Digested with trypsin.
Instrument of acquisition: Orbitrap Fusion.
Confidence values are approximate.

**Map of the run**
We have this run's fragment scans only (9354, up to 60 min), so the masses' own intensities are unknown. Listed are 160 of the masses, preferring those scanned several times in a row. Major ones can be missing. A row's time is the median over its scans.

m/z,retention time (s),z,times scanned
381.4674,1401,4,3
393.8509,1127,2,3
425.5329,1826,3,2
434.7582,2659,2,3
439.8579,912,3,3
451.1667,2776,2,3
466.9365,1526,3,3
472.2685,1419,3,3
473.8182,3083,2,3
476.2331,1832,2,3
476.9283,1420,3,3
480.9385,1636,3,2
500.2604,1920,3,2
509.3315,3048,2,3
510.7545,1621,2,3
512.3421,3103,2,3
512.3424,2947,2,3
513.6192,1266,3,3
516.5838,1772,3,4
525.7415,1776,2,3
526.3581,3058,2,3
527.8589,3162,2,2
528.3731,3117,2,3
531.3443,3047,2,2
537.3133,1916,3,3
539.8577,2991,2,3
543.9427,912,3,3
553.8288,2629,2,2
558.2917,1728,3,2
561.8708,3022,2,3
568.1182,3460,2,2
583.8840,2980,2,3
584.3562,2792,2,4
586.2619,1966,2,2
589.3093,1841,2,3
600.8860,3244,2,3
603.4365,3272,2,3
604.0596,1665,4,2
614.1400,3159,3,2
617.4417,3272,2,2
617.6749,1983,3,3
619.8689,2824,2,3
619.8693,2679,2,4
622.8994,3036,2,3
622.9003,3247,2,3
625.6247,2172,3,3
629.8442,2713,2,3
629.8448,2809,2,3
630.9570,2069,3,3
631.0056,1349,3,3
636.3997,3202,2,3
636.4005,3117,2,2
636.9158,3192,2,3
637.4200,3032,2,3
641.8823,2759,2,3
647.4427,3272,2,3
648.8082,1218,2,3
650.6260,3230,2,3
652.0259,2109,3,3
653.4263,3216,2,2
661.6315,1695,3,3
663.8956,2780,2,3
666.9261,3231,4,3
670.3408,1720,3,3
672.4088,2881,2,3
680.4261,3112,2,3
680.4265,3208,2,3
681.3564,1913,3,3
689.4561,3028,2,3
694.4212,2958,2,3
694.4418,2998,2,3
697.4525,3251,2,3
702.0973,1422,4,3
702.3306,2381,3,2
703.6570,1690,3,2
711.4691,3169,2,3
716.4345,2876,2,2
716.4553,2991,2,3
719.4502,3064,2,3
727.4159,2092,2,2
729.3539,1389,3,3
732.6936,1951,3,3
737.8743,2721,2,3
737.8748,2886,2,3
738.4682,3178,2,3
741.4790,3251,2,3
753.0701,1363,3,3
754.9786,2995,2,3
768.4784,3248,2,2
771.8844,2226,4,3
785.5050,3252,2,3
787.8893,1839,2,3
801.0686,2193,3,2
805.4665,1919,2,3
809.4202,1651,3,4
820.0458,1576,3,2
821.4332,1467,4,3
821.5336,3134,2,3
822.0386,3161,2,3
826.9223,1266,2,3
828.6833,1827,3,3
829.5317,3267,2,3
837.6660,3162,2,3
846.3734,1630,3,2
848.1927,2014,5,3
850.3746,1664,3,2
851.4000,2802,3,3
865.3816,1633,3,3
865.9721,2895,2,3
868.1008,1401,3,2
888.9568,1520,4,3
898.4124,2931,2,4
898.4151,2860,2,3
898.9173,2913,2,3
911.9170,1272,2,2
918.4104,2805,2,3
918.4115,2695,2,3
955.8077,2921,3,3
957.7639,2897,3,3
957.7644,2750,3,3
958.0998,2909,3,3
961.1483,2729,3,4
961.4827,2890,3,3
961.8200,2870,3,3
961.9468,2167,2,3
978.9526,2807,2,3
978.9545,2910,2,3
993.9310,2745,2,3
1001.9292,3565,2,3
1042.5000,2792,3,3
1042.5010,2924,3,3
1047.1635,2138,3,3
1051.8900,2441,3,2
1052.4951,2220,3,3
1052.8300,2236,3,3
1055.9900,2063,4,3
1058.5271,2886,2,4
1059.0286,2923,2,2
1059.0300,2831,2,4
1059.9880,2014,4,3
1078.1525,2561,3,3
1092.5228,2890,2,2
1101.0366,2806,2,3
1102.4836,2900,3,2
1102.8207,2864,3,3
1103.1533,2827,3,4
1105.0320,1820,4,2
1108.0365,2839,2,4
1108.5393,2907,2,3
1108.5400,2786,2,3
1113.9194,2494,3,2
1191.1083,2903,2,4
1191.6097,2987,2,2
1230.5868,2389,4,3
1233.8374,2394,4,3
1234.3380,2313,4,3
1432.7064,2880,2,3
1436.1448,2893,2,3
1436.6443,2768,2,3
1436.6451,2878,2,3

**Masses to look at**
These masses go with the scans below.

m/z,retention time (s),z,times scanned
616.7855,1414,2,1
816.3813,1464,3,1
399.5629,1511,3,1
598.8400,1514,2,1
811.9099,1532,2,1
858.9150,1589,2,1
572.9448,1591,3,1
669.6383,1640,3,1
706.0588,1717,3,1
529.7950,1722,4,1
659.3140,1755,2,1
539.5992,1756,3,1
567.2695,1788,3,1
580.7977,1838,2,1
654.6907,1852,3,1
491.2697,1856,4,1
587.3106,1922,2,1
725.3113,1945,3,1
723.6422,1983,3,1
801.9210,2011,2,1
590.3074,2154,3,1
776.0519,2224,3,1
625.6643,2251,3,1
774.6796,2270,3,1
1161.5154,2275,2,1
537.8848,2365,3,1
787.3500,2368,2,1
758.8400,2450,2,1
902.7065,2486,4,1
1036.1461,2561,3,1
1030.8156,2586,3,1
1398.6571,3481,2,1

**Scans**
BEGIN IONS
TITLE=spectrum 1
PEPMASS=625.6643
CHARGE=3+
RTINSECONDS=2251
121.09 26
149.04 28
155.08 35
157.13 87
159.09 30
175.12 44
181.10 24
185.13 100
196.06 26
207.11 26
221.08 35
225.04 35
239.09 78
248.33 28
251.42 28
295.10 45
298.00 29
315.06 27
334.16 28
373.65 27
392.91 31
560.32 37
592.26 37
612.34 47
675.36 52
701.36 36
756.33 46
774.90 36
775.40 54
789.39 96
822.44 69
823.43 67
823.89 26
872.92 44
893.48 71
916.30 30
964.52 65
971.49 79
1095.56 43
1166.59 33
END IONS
Leading candidate: ALLPGEGAAMAAYVAEGKR (near certain)
Fragment ions: a2 (157.13), y1 (175.12), b2 (185.13), y5 (560.32), y16^2+ (789.39), y7 (822.44), y8 (893.48), y9 (964.52), y10 (1095.56), y11 (1166.59)

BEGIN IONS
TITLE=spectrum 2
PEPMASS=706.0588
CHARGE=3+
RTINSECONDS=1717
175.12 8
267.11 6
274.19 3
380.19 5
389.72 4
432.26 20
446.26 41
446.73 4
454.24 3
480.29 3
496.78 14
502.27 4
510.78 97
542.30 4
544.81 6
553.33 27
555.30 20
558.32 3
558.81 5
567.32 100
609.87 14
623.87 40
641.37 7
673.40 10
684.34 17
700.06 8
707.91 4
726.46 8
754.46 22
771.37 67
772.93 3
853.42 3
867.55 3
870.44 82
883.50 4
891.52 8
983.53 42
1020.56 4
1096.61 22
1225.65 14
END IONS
Leading candidate: KRQEVIHELIVSEGSHVR (near certain)
Fragment ions: y1 (175.12), int HE (267.11), y2 (274.19), int IHE (380.19), b7^2+ (446.26), b8-NH3^2+ (502.27), b8^2+ (510.78), b4 (542.30), y5 (555.30), b9-H2O^2+ (558.32), b9-NH3^2+ (558.81), b9^2+ (567.32), b10^2+ (623.87), b5 (641.37), b11^2+ (673.40), y6 (684.34), precursor-H2O^3+ (700.06), b12-H2O^2+ (707.91), a6 (726.46), b6 (754.46), y7 (771.37), y8-NH3 (853.42), y8 (870.44), b7 (891.52), y9 (983.53), b8 (1020.56), y10 (1096.61), y11 (1225.65)

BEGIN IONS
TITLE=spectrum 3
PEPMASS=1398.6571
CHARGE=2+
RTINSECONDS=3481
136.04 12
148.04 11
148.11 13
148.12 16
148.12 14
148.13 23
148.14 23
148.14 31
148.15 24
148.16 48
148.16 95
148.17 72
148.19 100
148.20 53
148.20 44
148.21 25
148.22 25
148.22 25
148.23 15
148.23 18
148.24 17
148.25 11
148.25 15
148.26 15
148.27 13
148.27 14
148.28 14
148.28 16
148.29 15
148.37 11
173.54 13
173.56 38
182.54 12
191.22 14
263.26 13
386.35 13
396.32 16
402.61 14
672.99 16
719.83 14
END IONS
Leading candidate: none found

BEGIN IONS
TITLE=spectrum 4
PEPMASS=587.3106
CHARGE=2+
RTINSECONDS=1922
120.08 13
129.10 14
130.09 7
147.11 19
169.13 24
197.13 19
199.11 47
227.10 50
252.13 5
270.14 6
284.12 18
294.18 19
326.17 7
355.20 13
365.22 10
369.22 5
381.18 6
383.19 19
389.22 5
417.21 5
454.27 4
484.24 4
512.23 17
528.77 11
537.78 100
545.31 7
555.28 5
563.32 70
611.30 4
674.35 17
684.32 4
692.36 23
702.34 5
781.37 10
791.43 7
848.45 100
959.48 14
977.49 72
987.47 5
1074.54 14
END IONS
Leading candidate: VPEGVEPTAFK (near certain)
Fragment ions: immonium F (120.08), y1-H2O (129.10), y1-NH3 (130.09), y1 (147.11), a2 (169.13), b2 (197.13), int PT (199.11), int PE (227.10), int PTA-H2O (252.13), int PTA (270.14), int PEG (284.12), y2 (294.18), b3 (326.17), a4 (355.20), y3 (365.22), b4 (383.19), int PTAF (417.21), int PEGVE (512.23), y10-H2O^2+ (528.77), y10^2+ (537.78), y5-H2O (545.31), y5 (563.32), b6 (611.30), y6-H2O (674.35), y6 (692.36), y7 (791.43), y8 (848.45), y9-H2O (959.48), y9 (977.49), y10 (1074.54)

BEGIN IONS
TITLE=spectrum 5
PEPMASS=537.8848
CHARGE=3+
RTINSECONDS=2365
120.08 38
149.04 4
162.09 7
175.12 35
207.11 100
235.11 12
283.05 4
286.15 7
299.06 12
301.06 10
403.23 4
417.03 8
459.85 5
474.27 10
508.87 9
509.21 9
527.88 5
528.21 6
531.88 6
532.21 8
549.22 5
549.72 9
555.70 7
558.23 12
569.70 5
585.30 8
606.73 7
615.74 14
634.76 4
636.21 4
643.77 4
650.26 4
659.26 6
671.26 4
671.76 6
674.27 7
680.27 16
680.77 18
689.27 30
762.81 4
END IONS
Leading candidate: SFFDNISC[Carbamidomethyl]EAVER, carrying a calcium ion in place of two protons (+37.947 Da) at an undetermined site (very likely)
Fragment ions: immonium F (120.08), y1 (175.12), a2 (207.11), b2 (235.11), y2-H2O (286.15), y3 (403.23), y11^3+ (459.85), y4 (474.27), y12^3+ (508.87), y12^3+ isotope (509.21), precursor-H2O^3+ (531.88), precursor-NH3^3+ (532.21), y9-H2O^2+ (549.22), y9-NH3^2+ (549.72), y9^2+ (558.23), y10-H2O^2+ (606.73), y10^2+ (615.74), y11-H2O^2+ (680.27), y11-H2O^2+ isotope (680.77), y11^2+ (689.27), y12^2+ (762.81)

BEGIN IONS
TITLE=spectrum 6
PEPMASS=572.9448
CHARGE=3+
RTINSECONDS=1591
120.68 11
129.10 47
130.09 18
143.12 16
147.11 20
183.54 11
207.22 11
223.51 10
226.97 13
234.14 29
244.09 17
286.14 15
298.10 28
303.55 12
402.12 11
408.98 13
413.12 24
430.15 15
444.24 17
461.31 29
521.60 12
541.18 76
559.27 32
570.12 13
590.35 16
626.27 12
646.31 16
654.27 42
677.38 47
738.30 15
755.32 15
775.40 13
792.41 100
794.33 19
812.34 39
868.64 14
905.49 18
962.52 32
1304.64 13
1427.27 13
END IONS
Leading candidate: C[Carbamidomethyl]HDQLTGLDSEKVSK (near certain)
Fragment ions: y1-H2O (129.10), y1-NH3 (130.09), y1 (147.11), y2 (234.14), int DQ (244.09), int GLD (286.14), b2 (298.10), b3 (413.12), y8-H2O^2+ (444.24), y4 (461.31), b4 (541.18), y5 (590.35), a5 (626.27), b5 (654.27), y6 (677.38), b6 (755.32), y7 (792.41), b7-H2O (794.33), b7 (812.34), y8 (905.49), y9 (962.52)

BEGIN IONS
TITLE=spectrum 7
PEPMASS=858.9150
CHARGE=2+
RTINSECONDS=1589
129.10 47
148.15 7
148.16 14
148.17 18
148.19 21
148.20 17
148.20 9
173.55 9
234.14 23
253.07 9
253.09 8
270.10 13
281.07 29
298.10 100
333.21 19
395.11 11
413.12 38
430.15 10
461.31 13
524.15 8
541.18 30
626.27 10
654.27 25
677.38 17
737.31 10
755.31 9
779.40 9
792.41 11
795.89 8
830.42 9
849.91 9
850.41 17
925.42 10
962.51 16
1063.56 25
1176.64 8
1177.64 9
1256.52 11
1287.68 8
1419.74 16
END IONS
Same neutral mass as scan 6, in a different charge state and at about the same time. Shared peaks include scan 6's b4, b5, b6, y2, y4, y6, y7 and y9.
Leading candidate: C[Carbamidomethyl]HDQLTGLDSEKVSK (near certain)
Fragment ions: y1-H2O (129.10), y2 (234.14), int HD (253.09), a2 (270.10), b2 (298.10), y3 (333.21), b3-H2O (395.11), b3 (413.12), y4 (461.31), b4-NH3 (524.15), b4 (541.18), a5 (626.27), b5 (654.27), y6 (677.38), b6-H2O (737.31), b6 (755.31), y7 (792.41), precursor-H2O^2+ (849.91), precursor-NH3^2+ (850.41), b8 (925.42), y9 (962.51), y10 (1063.56), y11 (1176.64), y11 isotope (1177.64), b11 (1256.52), y12-NH3 (1287.68), y13 (1419.74)

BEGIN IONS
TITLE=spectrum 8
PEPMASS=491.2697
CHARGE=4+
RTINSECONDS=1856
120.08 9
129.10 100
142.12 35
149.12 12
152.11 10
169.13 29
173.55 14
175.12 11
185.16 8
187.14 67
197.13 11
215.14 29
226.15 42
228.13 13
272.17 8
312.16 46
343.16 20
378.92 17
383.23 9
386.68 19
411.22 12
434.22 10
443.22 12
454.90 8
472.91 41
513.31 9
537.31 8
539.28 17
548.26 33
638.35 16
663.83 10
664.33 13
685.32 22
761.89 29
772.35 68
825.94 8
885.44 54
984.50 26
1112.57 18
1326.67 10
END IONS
Leading candidate: ITPKPVDVQVISHNMQR (near certain)
Fragment ions: y1 (175.12), a2 (187.14), b2-H2O (197.13), b2 (215.14), int PK (226.15), int VQ (228.13), int PVD (312.16), y5^2+ (343.16), y6^2+ (386.68), int PVDV (411.22), y3 (434.22), y7^2+ (443.22), int PKPVD (537.31), int PVDVQ (539.28), y4 (548.26), int PVDVQV (638.35), y11^2+ (663.83), y11^2+ isotope (664.33), y5 (685.32), y13^2+ (761.89), y6 (772.35), y14^2+ (825.94), y7 (885.44), y8 (984.50), y9 (1112.57), y11 (1326.67)

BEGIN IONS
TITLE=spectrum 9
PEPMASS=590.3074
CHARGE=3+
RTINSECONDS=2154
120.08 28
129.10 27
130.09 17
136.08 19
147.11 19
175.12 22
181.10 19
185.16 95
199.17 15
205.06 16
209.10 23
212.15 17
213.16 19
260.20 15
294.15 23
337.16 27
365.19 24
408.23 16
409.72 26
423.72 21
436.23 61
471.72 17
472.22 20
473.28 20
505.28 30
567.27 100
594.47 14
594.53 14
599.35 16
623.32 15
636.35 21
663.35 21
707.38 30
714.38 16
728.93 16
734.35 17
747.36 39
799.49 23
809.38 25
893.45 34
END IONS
Leading candidate: HAGAVMPTVELNALAM[Oxidation]K (near certain)
Fragment ions: y1-H2O (129.10), y1-NH3 (130.09), y1 (147.11), b2 (209.10), y2 (294.15), b4 (337.16), y3 (365.19), a5 (408.23), b9-H2O^2+ (423.72), b5 (436.23), b6 (567.27), y6-CH4SO (599.35), y6 (663.35), b8-H2O (747.36)

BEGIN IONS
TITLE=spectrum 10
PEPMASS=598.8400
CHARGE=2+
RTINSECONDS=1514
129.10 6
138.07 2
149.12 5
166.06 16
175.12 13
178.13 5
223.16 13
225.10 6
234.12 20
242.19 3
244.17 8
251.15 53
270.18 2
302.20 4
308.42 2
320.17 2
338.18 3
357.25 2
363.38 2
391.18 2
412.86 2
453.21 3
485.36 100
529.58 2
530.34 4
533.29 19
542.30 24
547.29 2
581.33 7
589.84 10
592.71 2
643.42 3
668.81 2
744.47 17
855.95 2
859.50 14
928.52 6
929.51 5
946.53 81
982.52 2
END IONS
Leading candidate: LHSDTINLKR (near certain)
Fragment ions: y1 (175.12), a2 (223.16), int HS (225.10), int LK (242.19), b2 (251.15), b3-H2O (320.17), b3 (338.18), b4 (453.21), y4 (530.34), y9-H2O^2+ (533.29), y9^2+ (542.30), precursor-H2O^2+ (589.84), y5 (643.42), y6 (744.47), y7 (859.50), y8-H2O (928.52), y8-NH3 (929.51), y8 (946.53)

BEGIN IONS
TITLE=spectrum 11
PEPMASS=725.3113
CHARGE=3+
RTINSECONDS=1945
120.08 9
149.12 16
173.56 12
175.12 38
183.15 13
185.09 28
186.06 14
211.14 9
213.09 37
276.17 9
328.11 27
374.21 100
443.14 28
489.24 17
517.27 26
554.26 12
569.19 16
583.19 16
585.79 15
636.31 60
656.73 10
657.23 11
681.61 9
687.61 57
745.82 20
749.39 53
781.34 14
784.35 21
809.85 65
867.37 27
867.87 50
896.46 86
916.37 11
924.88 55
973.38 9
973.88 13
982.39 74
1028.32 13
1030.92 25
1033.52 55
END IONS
Leading candidate: LPDDDGAC[Carbamidomethyl]C[Carbamidomethyl]HHFIFDAQR (near certain)
Fragment ions: immonium F (120.08), y1 (175.12), a2 (183.15), int PD-CO (185.09), b2 (211.14), int PD (213.09), int PDD (328.11), y3 (374.21), int PDDD (443.14), y4 (489.24), y8^2+ (517.27), y9^2+ (585.79), y5 (636.31), y17^3+ (687.61), y11^2+ (745.82), y6 (749.39), y12^2+ (781.34), y13^2+ (809.85), y14^2+ (867.37), y14^2+ isotope (867.87), y7 (896.46), y15-NH3^2+ (916.37), y15^2+ (924.88), y16-H2O^2+ (973.38), y16-NH3^2+ (973.88), y16^2+ (982.39), y17^2+ (1030.92), y8 (1033.52)

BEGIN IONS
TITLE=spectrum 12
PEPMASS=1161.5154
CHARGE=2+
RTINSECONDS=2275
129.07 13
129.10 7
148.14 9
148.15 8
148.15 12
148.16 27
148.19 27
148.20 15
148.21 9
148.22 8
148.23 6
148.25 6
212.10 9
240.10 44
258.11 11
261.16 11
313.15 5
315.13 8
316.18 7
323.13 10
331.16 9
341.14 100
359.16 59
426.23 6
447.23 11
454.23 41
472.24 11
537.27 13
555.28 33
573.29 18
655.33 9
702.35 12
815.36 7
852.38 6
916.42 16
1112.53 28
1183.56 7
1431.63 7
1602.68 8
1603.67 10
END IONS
Leading candidate: [Acetyl]-SQTLTFGDSC[Carbamidomethyl]APVTC[Carbamidomethyl]HAWNK (near certain)
Fragment ions: y1-H2O (129.10), b2-H2O (240.10), b2 (258.11), y2 (261.16), int TLT (316.18), a3 (331.16), b3-H2O (341.14), b3 (359.16), y3 (447.23), b4-H2O (454.23), b4 (472.24), b5-H2O (555.28), b5 (573.29), y5 (655.33), b6-H2O (702.35), y6 (815.36), y7 (916.42), y9 (1112.53), y10 (1183.56), y14 (1602.68)

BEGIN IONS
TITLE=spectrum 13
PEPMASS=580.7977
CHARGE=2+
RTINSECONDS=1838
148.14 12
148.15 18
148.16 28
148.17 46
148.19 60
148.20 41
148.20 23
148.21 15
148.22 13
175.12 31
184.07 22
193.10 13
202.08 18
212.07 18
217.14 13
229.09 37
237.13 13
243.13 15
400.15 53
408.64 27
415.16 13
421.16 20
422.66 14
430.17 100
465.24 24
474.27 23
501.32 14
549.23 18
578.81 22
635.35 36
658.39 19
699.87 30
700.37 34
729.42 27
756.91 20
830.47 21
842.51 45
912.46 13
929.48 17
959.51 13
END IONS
Leading candidate: SNETAALGIER (near certain)
Fragment ions: y1 (175.12), b2-H2O (184.07), b2 (202.08), y4 (474.27), y6 (658.39), y7 (729.42), y8 (830.47), y9 (959.51)

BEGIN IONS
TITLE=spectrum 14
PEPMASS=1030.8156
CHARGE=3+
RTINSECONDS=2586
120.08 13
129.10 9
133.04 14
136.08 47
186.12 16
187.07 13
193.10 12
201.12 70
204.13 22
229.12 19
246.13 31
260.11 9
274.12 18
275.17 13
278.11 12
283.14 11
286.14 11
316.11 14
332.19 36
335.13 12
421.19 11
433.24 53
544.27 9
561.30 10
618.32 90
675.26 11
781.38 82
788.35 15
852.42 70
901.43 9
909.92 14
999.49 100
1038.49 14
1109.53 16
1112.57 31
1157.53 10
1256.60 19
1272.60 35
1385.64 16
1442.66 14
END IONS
Leading candidate: DIGEEMLLHAFEGYNVC[Carbamidomethyl]IFAYGQTGAGK (near certain)
Fragment ions: immonium F (120.08), y1-H2O (129.10), immonium C(cam) (133.04), immonium Y (136.08), y2-H2O (186.12), int GE (187.07), a2 (201.12), y2 (204.13), b2 (229.12), int C[Carbamidomethyl]I-CO (246.13), int VC[Carbamidomethyl] (260.11), int C[Carbamidomethyl]I (274.12), y3 (275.17), int YN (278.11), b3 (286.14), int GEE (316.11), y4 (332.19), int GYN (335.13), int C[Carbamidomethyl]IF (421.19), y5 (433.24), y6-NH3 (544.27), y6 (561.30), y7 (618.32), b6 (675.26), y8 (781.38), b7 (788.35), y9 (852.42), b8 (901.43), b16^2+ (909.92), y10 (999.49), b9 (1038.49), b10 (1109.53), y11 (1112.57), b11 (1256.60), y12 (1272.60), b12 (1385.64), b13 (1442.66)

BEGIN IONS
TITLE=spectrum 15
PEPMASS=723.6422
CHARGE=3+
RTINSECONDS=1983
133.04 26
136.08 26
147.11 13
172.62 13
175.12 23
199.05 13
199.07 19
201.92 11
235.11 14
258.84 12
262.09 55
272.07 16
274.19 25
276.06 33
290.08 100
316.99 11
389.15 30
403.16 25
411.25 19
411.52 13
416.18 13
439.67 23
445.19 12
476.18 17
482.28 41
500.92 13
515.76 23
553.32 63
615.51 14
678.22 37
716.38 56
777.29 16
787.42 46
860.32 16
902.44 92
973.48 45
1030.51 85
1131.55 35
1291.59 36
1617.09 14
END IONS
Leading candidate: C[Carbamidomethyl]ELC[Carbamidomethyl]DVTC[Carbamidomethyl]TGADAYAAHVR (near certain)
Fragment ions: a1 (133.04), immonium Y (136.08), y1 (175.12), int AY (235.11), a2 (262.09), b2-H2O (272.07), y2 (274.19), int C[Carbamidomethyl]D (276.06), b2 (290.08), int LC[Carbamidomethyl]D (389.15), b3 (403.16), y3 (411.25), int C[Carbamidomethyl]DVT (476.18), y4 (482.28), y10^2+ (515.76), y5 (553.32), b5 (678.22), y6 (716.38), b6 (777.29), y7 (787.42), b7-H2O (860.32), y8 (902.44), y9 (973.48), y10 (1030.51), y11 (1131.55), y12 (1291.59)

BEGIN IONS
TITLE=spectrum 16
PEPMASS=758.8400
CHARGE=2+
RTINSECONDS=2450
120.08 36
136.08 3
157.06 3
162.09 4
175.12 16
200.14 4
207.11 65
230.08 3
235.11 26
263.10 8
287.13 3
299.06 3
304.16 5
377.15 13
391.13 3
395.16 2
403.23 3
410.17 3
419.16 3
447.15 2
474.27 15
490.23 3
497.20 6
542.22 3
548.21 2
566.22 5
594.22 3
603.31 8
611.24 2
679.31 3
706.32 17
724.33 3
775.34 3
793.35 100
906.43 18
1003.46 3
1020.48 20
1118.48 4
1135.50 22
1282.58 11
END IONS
Relative to scan 5, the neutral mass is about 94.97 Da lighter. The peaks in common include scan 5's b2, y1, y3 and y4.
Leading candidate: SFFDNISCEAVER (near certain)
Fragment ions: immonium F (120.08), y1 (175.12), a2 (207.11), int DN (230.08), b2 (235.11), int FD (263.10), y2-NH3 (287.13), y2 (304.16), int FDN (377.15), int SCEA (391.13), y3 (403.23), int FFD (410.17), y4 (474.27), int FDNI (490.23), b4 (497.20), b5-NH3 (594.22), y5 (603.31), b5 (611.24), y6 (706.32), b6 (724.33), y7-H2O (775.34), y7 (793.35), y8 (906.43), y9-NH3 (1003.46), y9 (1020.48), y10-NH3 (1118.48), y10 (1135.50), y11 (1282.58)

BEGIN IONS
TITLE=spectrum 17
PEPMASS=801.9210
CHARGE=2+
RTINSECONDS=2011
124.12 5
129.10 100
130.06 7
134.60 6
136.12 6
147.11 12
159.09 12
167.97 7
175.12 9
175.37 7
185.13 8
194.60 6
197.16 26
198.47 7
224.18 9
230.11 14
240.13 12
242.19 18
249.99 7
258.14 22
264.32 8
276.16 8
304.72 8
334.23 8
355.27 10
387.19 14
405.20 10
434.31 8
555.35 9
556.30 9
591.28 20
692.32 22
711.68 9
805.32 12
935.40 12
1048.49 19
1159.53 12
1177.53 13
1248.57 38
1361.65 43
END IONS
Leading candidate: KIIAELNETWEEK (likely) / KLIAELNETWEEK (long shot)
Fragment ions under the best match: y1-H2O (129.10), y1 (147.11), immonium W (159.09), int IA (185.13), b2-H2O (224.18), b2 (242.19), y2-H2O (258.14), y2 (276.16), b3 (355.27), y3-H2O (387.19), y3 (405.20), b5 (555.35), y4 (591.28), y5 (692.32), y7 (935.40), y8 (1048.49), y9-H2O (1159.53), y9 (1177.53), y10 (1248.57), y11 (1361.65)

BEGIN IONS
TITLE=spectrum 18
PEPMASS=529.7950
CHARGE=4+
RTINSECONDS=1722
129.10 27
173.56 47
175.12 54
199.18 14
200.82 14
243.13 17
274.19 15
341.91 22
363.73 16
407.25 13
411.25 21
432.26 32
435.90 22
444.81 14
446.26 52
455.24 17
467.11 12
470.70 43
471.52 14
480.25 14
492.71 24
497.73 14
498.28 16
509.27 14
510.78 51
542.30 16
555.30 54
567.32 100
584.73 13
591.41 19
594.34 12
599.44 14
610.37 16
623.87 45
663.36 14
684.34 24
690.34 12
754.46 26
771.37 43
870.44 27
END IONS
The same neutral mass as scan 2, at another charge and at about the same time. Recurring here: scan 2's b9^2+, b10^2+, y1, y2, y5, y6, y7 and y8.
Leading candidate: KRQEVIHELIVSEGSHVR (near certain)
Fragment ions: y1 (175.12), int EL (243.13), y2 (274.19), y3 (411.25), b7^2+ (446.26), y4 (498.28), b8^2+ (510.78), b4 (542.30), y5 (555.30), b9^2+ (567.32), b10^2+ (623.87), y17^3+ (663.36), y6 (684.34), b6 (754.46), y7 (771.37), y8 (870.44)

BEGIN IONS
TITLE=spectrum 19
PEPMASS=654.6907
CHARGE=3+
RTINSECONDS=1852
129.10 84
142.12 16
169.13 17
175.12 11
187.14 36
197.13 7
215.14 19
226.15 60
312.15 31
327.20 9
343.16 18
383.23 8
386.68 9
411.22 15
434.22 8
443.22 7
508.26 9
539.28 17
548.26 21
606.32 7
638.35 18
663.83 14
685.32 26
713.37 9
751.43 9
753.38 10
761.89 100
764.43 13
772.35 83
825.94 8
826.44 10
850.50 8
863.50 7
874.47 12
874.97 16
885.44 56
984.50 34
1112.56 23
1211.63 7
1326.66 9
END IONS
Same neutral mass as scan 8, at another charge and at about the same time. Recurring here: scan 8's y7, y7^2+, y8, y9, y11, y11^2+, y13^2+ and y14^2+.
Leading candidate: ITPKPVDVQVISHNMQR (near certain)
Fragment ions: y1 (175.12), a2 (187.14), b2-H2O (197.13), b2 (215.14), int PK (226.15), int PVD (312.15), int TPK (327.20), y5^2+ (343.16), y6^2+ (386.68), int PVDV (411.22), y3 (434.22), y7^2+ (443.22), int PVDVQ (539.28), y4 (548.26), y10^2+ (606.32), int PVDVQV (638.35), y11^2+ (663.83), y5 (685.32), y12^2+ (713.37), b7 (751.43), y13-NH3^2+ (753.38), y13^2+ (761.89), y6 (772.35), y14^2+ (825.94), y14^2+ isotope (826.44), b8 (850.50), y15^2+ (874.47), y15^2+ isotope (874.97), y7 (885.44), y8 (984.50), y9 (1112.56), y10 (1211.63), y11 (1326.66)

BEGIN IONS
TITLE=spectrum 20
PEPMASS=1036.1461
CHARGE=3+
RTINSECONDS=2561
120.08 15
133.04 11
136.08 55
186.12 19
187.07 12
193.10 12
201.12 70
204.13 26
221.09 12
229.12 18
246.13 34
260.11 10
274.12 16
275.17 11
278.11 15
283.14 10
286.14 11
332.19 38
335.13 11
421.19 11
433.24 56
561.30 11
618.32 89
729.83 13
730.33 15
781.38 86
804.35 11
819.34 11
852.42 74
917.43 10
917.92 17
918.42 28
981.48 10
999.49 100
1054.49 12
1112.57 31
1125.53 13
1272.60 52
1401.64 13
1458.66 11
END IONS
Relative to scan 14, the neutral mass is about 15.99 Da heavier. The peaks in common include scan 14's y4, y5, y6, y7, y8, y9, y10 and y11. Moved by the same mass: that scan's b7 to 804.35, b8 to 917.43, b9 to 1054.49, b10 to 1125.53, b11 to 1272.60.
Leading candidate: DIGEEM[Oxidation]LLHAFEGYNVC[Carbamidomethyl]IFAYGQTGAGK (near certain)
Fragment ions: immonium F (120.08), immonium C(cam) (133.04), immonium Y (136.08), y2-H2O (186.12), int GE (187.07), int GY-CO (193.10), a2 (201.12), y2 (204.13), int GY (221.09), b2 (229.12), int C[Carbamidomethyl]I-CO (246.13), int VC[Carbamidomethyl] (260.11), int C[Carbamidomethyl]I (274.12), y3 (275.17), int YN (278.11), b3 (286.14), y4 (332.19), int GYN (335.13), int C[Carbamidomethyl]IF (421.19), y5 (433.24), y6 (561.30), y7 (618.32), b13^2+ (729.83), b13^2+ isotope (730.33), y8 (781.38), b7 (804.35), y9 (852.42), b8 (917.43), b16^2+ (917.92), b16^2+ isotope (918.42), y10-H2O (981.48), y10 (999.49), b9 (1054.49), y11 (1112.57), b10 (1125.53), b11 (1272.60), b12 (1401.64), b13 (1458.66)

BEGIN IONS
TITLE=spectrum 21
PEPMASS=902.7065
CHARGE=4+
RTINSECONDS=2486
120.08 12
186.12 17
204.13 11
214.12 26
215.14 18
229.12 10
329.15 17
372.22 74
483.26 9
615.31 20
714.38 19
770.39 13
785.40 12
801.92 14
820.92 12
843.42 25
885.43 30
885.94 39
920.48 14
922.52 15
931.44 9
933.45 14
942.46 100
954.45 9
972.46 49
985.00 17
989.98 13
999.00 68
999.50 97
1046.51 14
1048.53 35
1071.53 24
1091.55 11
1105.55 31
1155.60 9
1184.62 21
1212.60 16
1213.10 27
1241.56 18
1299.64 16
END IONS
Leading candidate: TLGC[Carbamidomethyl]RPIASLDHFTAENLVNVDLVEEVNEPAGK (near certain)
Fragment ions: immonium F (120.08), y2-H2O (186.12), y2 (204.13), int VN (214.12), b2 (215.14), int LD (229.12), int NVD (329.15), y4 (372.22), y5-H2O (483.26), y6 (615.31), y7 (714.38), b21^3+ (770.39), b14^2+ (785.40), b15^2+ (820.92), y8 (843.42), b16^2+ (885.43), b16^2+ isotope (885.94), b17-H2O^2+ (933.45), b17^2+ (942.46), y9-H2O (954.45), y9 (972.46), b18^2+ (999.00), b18^2+ isotope (999.50), b19^2+ (1048.53), y10 (1071.53), b20^2+ (1105.55), b11 (1184.62), b22^2+ (1212.60), b22^2+ isotope (1213.10), y12 (1299.64)

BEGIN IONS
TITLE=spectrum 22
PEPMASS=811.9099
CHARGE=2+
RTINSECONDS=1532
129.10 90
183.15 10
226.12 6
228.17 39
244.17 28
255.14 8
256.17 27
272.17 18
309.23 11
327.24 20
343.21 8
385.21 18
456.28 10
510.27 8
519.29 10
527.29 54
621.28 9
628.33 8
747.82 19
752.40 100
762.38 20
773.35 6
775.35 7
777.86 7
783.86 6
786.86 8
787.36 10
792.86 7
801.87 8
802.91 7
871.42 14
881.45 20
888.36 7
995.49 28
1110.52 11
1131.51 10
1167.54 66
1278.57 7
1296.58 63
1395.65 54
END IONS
Leading candidate: VKVEGDNEPQPSAPR (near certain)
Fragment ions: int PQ (226.12), b2 (228.17), y2-NH3 (255.14), y2 (272.17), b3-H2O (309.23), b3 (327.24), y3 (343.21), b4 (456.28), y5-NH3 (510.27), y5 (527.29), b6 (628.33), y7 (752.40), y14^2+ (762.38), b8 (871.42), y8 (881.45), y9 (995.49), y10 (1110.52), y11 (1167.54), y12-H2O (1278.57), y12 (1296.58), y13 (1395.65)

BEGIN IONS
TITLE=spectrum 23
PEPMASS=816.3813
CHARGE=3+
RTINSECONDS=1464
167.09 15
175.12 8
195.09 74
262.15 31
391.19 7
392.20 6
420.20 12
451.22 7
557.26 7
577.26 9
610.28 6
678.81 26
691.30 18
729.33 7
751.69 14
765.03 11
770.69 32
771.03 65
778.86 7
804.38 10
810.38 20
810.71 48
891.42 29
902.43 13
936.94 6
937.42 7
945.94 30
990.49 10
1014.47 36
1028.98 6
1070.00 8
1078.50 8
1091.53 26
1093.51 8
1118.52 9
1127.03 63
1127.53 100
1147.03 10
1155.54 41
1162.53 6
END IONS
Leading candidate: HGPQHSTRPENDTVSLNGEESR (near certain)
Fragment ions: a2 (167.09), y1 (175.12), b2 (195.09), y2 (262.15), y3 (391.19), a4 (392.20), b4 (420.20), b8^2+ (451.22), b5 (557.26), y5 (577.26), b12^2+ (678.81), y6 (691.30), b13^2+ (729.33), y20^3+ (751.69), y21^3+ (770.69), y21^3+ isotope (771.03), b14^2+ (778.86), y7 (804.38), precursor-H2O^3+ (810.38), precursor-NH3^3+ (810.71), y8 (891.42), y16^2+ (902.43), y17-H2O^2+ (936.94), y17-NH3^2+ (937.42), y17^2+ (945.94), y9 (990.49), y18^2+ (1014.47), b19^2+ (1028.98), y19^2+ (1078.50), y10 (1091.53), y20-NH3^2+ (1118.52), y20^2+ (1127.03), b10 (1127.53), y21-NH3^2+ (1147.03), y21^2+ (1155.54)

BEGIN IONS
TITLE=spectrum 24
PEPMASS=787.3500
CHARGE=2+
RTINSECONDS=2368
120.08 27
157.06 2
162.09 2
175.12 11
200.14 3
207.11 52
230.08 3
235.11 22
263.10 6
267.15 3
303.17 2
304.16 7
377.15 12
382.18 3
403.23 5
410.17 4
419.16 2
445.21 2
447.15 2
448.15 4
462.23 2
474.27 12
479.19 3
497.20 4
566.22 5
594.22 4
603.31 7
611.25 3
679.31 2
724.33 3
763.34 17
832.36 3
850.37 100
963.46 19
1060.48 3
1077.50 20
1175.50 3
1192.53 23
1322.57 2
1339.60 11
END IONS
Against scan 16, the neutral mass is about 57.02 Da heavier. The peaks in common include scan 16's b4, b5, b6, y1, y2, y3, y4 and y5. Moved by the same mass: that scan's y6 to 763.34, y7 to 850.37, y8 to 963.46, y9 to 1077.50, y10 to 1192.53.
Leading candidate: SFFDNISC[Carbamidomethyl]EAVER (near certain)
Fragment ions: immonium F (120.08), y1 (175.12), a2 (207.11), int DN (230.08), b2 (235.11), int FD (263.10), y2 (304.16), int FDN (377.15), b3 (382.18), y3 (403.23), int FFD (410.17), int SC[Carbamidomethyl]EA (448.15), y4 (474.27), b4-H2O (479.19), b4 (497.20), b5-NH3 (594.22), y5 (603.31), b5 (611.25), b6 (724.33), y6 (763.34), y7-H2O (832.36), y7 (850.37), y8 (963.46), y9-NH3 (1060.48), y9 (1077.50), y10-NH3 (1175.50), y10 (1192.53), y11-NH3 (1322.57), y11 (1339.60)

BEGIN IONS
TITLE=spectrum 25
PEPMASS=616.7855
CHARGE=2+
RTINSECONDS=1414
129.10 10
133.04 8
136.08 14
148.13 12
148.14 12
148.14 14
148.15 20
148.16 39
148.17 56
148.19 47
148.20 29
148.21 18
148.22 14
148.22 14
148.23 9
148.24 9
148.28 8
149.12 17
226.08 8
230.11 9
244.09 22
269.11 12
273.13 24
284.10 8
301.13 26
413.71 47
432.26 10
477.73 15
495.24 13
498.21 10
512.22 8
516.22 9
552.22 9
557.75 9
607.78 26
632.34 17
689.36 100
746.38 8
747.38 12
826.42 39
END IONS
Leading candidate: ENYHGAEAVSR (near certain)
Fragment ions: immonium Y (136.08), b2-H2O (226.08), b2 (244.09), y8^2+ (413.71), y4 (432.26), y9^2+ (495.24), precursor-H2O^2+ (607.78), y6 (632.34), y7 (689.36), y8 (826.42)

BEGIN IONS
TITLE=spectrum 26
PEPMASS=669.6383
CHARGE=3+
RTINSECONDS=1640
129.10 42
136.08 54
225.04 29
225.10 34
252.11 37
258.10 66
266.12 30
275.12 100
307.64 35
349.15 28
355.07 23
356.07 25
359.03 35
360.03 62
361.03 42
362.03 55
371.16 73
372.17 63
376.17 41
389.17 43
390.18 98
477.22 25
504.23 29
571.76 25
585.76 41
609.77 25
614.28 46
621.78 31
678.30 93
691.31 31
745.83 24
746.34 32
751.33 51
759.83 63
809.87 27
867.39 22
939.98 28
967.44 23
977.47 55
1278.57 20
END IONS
Leading candidate: HHNPQHQQYANYVHSF (near certain)
Fragment ions: immonium Y (136.08), int HS (225.10), int HN (252.11), int QH (266.12), b2 (275.12), b5^2+ (307.64), int YAN (349.15), b3-H2O (371.16), y3-H2O (372.17), b6^2+ (376.17), b3 (389.17), y3 (390.18), int HNPQ (477.22), b8^2+ (504.23), b9^2+ (585.76), b5 (614.28), b11^2+ (678.30), b6 (751.33), b12^2+ (759.83), y13^2+ (809.87)

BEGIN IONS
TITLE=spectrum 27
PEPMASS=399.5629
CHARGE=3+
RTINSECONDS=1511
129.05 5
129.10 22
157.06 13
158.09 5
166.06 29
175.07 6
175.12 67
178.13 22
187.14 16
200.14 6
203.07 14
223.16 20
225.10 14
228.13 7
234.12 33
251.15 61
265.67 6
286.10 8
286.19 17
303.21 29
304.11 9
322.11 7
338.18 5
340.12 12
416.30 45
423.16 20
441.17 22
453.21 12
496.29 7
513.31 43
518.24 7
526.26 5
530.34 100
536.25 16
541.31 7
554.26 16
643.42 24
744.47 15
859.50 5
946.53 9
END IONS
Same neutral mass as scan 10, at another charge and at about the same time. Shared peaks include scan 10's b3, b4, y1, y4, y5, y6, y7 and y8.
Leading candidate: LHSDTINLKR (near certain)
Fragment ions: y1-NH3 (158.09), int SD-CO (175.07), y1 (175.12), y3-NH3^2+ (200.14), int SD (203.07), a2 (223.16), int HS (225.10), int IN (228.13), b2 (251.15), y4^2+ (265.67), int SDT-H2O (286.10), y2-NH3 (286.19), y2 (303.21), int SDT (304.11), int HSD-H2O (322.11), b3 (338.18), int HSD (340.12), y3 (416.30), int HSDT (441.17), b4 (453.21), y4-NH3 (513.31), a5 (526.26), y4 (530.34), b5-H2O (536.25), b5 (554.26), y5 (643.42), y6 (744.47), y7 (859.50), y8 (946.53)

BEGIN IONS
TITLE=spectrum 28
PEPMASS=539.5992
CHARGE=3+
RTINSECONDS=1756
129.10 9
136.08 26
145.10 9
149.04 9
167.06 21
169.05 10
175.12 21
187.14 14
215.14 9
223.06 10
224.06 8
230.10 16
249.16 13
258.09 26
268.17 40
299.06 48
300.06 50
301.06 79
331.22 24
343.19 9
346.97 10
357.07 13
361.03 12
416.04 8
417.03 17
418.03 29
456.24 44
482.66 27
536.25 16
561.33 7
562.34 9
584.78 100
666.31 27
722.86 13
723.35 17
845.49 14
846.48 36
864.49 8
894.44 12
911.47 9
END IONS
Leading candidate: ATLYPC[Carbamidomethyl]PEAPADRR (near certain)
Fragment ions: immonium Y (136.08), a2 (145.10), y1 (175.12), b3-H2O (268.17), y2 (331.22), y6^2+ (343.19), y8^2+ (456.24), y9^2+ (536.25), y10^2+ (584.78), y11^2+ (666.31), y12^2+ (722.86), y12^2+ isotope (723.35), y8-NH3 (894.44), y8 (911.47)

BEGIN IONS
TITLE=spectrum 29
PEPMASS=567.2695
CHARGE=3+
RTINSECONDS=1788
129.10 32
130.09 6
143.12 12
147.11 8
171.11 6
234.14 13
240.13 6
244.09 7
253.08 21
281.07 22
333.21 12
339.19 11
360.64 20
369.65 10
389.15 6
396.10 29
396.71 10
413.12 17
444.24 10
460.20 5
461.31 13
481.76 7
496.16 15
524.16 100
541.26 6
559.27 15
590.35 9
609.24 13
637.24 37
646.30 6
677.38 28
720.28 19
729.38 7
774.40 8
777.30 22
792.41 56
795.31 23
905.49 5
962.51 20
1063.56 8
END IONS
Compared with scan 6, this peptide measures about 17.03 Da lighter. Recurring here: scan 6's y1, y2, y4, y5, y6, y7, y8 and y9. Moved by the same mass: scan 6's b4 to 524.16, b5 to 637.24, b7 to 795.31.
Leading candidate: C[Carbamidomethyl]HDQ[Ammonia-loss]LTGLDSEKVSK (likely)
Fragment ions: y1-H2O (129.10), y1-NH3 (130.09), int GL-CO (143.12), y1 (147.11), int GL (171.11), y2 (234.14), y3 (333.21), y6^2+ (339.19), b6-H2O^2+ (360.64), b6^2+ (369.65), b7-H2O^2+ (389.15), y7^2+ (396.71), b3 (413.12), y8-H2O^2+ (444.24), int DSEK (460.20), y4 (461.31), y9^2+ (481.76), a4 (496.16), b4 (524.16), y5 (590.35), a5 (609.24), b5 (637.24), y6 (677.38), b6-H2O (720.28), y7-H2O (774.40), b7-H2O (777.30), y7 (792.41), b7 (795.31), y8 (905.49), y9 (962.51), y10 (1063.56)

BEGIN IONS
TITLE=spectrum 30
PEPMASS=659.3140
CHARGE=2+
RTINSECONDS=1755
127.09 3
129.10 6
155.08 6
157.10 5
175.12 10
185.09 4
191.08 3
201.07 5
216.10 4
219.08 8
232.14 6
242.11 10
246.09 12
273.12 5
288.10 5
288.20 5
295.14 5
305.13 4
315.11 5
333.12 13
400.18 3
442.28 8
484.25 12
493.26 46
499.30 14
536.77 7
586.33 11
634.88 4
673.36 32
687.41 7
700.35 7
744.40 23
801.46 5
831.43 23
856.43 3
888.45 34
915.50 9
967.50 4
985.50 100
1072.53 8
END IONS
Leading candidate: GGMSPGSASSGPLGR (near certain)
Fragment ions: int PG-CO (127.09), int PG (155.08), int SP-CO (157.10), y1 (175.12), int SP (185.09), int MS-CO (191.08), int MS-H2O (201.07), int GSA (216.10), int MS (219.08), y2 (232.14), int SPG (242.11), b3 (246.09), a4 (305.13), b4-H2O (315.11), b4 (333.12), int PGSAS (400.18), y4 (442.28), y11-H2O^2+ (484.25), y11^2+ (493.26), y5 (499.30), y12^2+ (536.77), y6 (586.33), y7 (673.36), y8 (744.40), y9 (831.43), y10 (888.45), y11-H2O (967.50), y11 (985.50), y12 (1072.53)

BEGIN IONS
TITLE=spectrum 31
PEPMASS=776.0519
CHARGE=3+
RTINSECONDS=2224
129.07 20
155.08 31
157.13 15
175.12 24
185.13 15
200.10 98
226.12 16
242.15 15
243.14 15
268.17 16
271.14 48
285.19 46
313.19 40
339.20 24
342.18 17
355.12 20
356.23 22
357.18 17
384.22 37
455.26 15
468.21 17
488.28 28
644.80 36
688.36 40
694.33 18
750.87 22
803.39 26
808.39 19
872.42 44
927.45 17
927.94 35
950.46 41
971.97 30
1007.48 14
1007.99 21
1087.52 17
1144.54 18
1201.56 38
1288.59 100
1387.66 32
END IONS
Leading candidate: AGALAAQGADLVSGGHFDAEAIER (near certain)
Fragment ions: b2 (129.07), int AL-CO (157.13), y1 (175.12), int AL (185.13), b3 (200.10), int GAL (242.15), int AAQ (271.14), a4 (285.19), b4 (313.19), a5 (356.23), int GADL (357.18), b5 (384.22), b6 (455.26), y4 (488.28), y12^2+ (644.80), y6 (688.36), y13^2+ (694.33), y14^2+ (750.87), y7 (803.39), y15^2+ (808.39), y17^2+ (872.42), y18-H2O^2+ (927.45), y18-NH3^2+ (927.94), y8 (950.46), y19^2+ (971.97), y20^2+ (1007.48), y20^2+ isotope (1007.99), y9 (1087.52), y10 (1144.54), y11 (1201.56), y12 (1288.59), y13 (1387.66)

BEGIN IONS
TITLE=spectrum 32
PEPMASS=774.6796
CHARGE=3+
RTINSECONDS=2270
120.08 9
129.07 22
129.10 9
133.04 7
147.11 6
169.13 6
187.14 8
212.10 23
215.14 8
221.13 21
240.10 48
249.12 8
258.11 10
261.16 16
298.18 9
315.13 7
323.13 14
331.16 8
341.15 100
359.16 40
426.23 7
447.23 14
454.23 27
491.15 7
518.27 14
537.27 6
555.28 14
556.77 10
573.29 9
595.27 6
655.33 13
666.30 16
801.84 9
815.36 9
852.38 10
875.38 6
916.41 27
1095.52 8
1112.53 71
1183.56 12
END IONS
Same neutral mass as scan 12, in a different charge state and at about the same time. The peaks in common include that scan's b5, y2, y3, y5, y6, y7, y9 and y10.
Leading candidate: [Acetyl]-SQTLTFGDSC[Carbamidomethyl]APVTC[Carbamidomethyl]HAWNK (near certain)
Fragment ions: immonium F (120.08), y1-H2O (129.10), immonium C(cam) (133.04), y1 (147.11), int TL-CO (187.14), int TL (215.14), int TF-CO (221.13), b2-H2O (240.10), int TF (249.12), b2 (258.11), y2 (261.16), int PVT (298.18), a3 (331.16), b3-H2O (341.15), b3 (359.16), y3 (447.23), b4-H2O (454.23), y4 (518.27), b5-H2O (555.28), y9^2+ (556.77), b5 (573.29), int PVTC[Carbamidomethyl]H (595.27), y5 (655.33), int PVTC[Carbamidomethyl]HA (666.30), y14^2+ (801.84), y6 (815.36), y15^2+ (875.38), y7 (916.41), y9 (1112.53), y10 (1183.56)

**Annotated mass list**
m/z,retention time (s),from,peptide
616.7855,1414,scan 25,ENYHGAEAVSR
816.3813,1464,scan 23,HGPQHSTRPENDTVSLNGEESR
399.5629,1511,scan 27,LHSDTINLKR
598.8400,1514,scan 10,LHSDTINLKR
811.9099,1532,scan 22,VKVEGDNEPQPSAPR
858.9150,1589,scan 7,C[Carbamidomethyl]HDQLTGLDSEKVSK
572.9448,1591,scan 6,C[Carbamidomethyl]HDQLTGLDSEKVSK
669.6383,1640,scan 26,HHNPQHQQYANYVHSF
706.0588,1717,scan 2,KRQEVIHELIVSEGSHVR
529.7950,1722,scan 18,KRQEVIHELIVSEGSHVR
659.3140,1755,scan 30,GGMSPGSASSGPLGR
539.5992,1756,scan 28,ATLYPC[Carbamidomethyl]PEAPADRR
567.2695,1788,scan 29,C[Carbamidomethyl]HDQ[Ammonia-loss]LTGLDSEKVSK (uncertain)
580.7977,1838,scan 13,SNETAALGIER
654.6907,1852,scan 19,ITPKPVDVQVISHNMQR
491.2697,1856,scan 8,ITPKPVDVQVISHNMQR
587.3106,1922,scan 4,VPEGVEPTAFK
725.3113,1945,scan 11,LPDDDGAC[Carbamidomethyl]C[Carbamidomethyl]HHFIFDAQR
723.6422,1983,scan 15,C[Carbamidomethyl]ELC[Carbamidomethyl]DVTC[Carbamidomethyl]TGADAYAAHVR
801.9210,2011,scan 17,KIIAELNETWEEK (I or L uncertain)
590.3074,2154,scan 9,HAGAVMPTVELNALAM[Oxidation]K
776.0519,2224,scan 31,AGALAAQGADLVSGGHFDAEAIER
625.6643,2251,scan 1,ALLPGEGAAMAAYVAEGKR
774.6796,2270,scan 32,[Acetyl]-SQTLTFGDSC[Carbamidomethyl]APVTC[Carbamidomethyl]HAWNK
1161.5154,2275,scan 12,[Acetyl]-SQTLTFGDSC[Carbamidomethyl]APVTC[Carbamidomethyl]HAWNK
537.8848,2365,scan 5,"SFFDNISC[Carbamidomethyl]EAVER, carrying a calcium ion in place of two protons (+37.947 Da) at an undetermined site"
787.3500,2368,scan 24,SFFDNISC[Carbamidomethyl]EAVER
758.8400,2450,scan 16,SFFDNISCEAVER
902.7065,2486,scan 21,TLGC[Carbamidomethyl]RPIASLDHFTAENLVNVDLVEEVNEPAGK
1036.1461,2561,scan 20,DIGEEM[Oxidation]LLHAFEGYNVC[Carbamidomethyl]IFAYGQTGAGK
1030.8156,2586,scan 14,DIGEEMLLHAFEGYNVC[Carbamidomethyl]IFAYGQTGAGK
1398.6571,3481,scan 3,unknown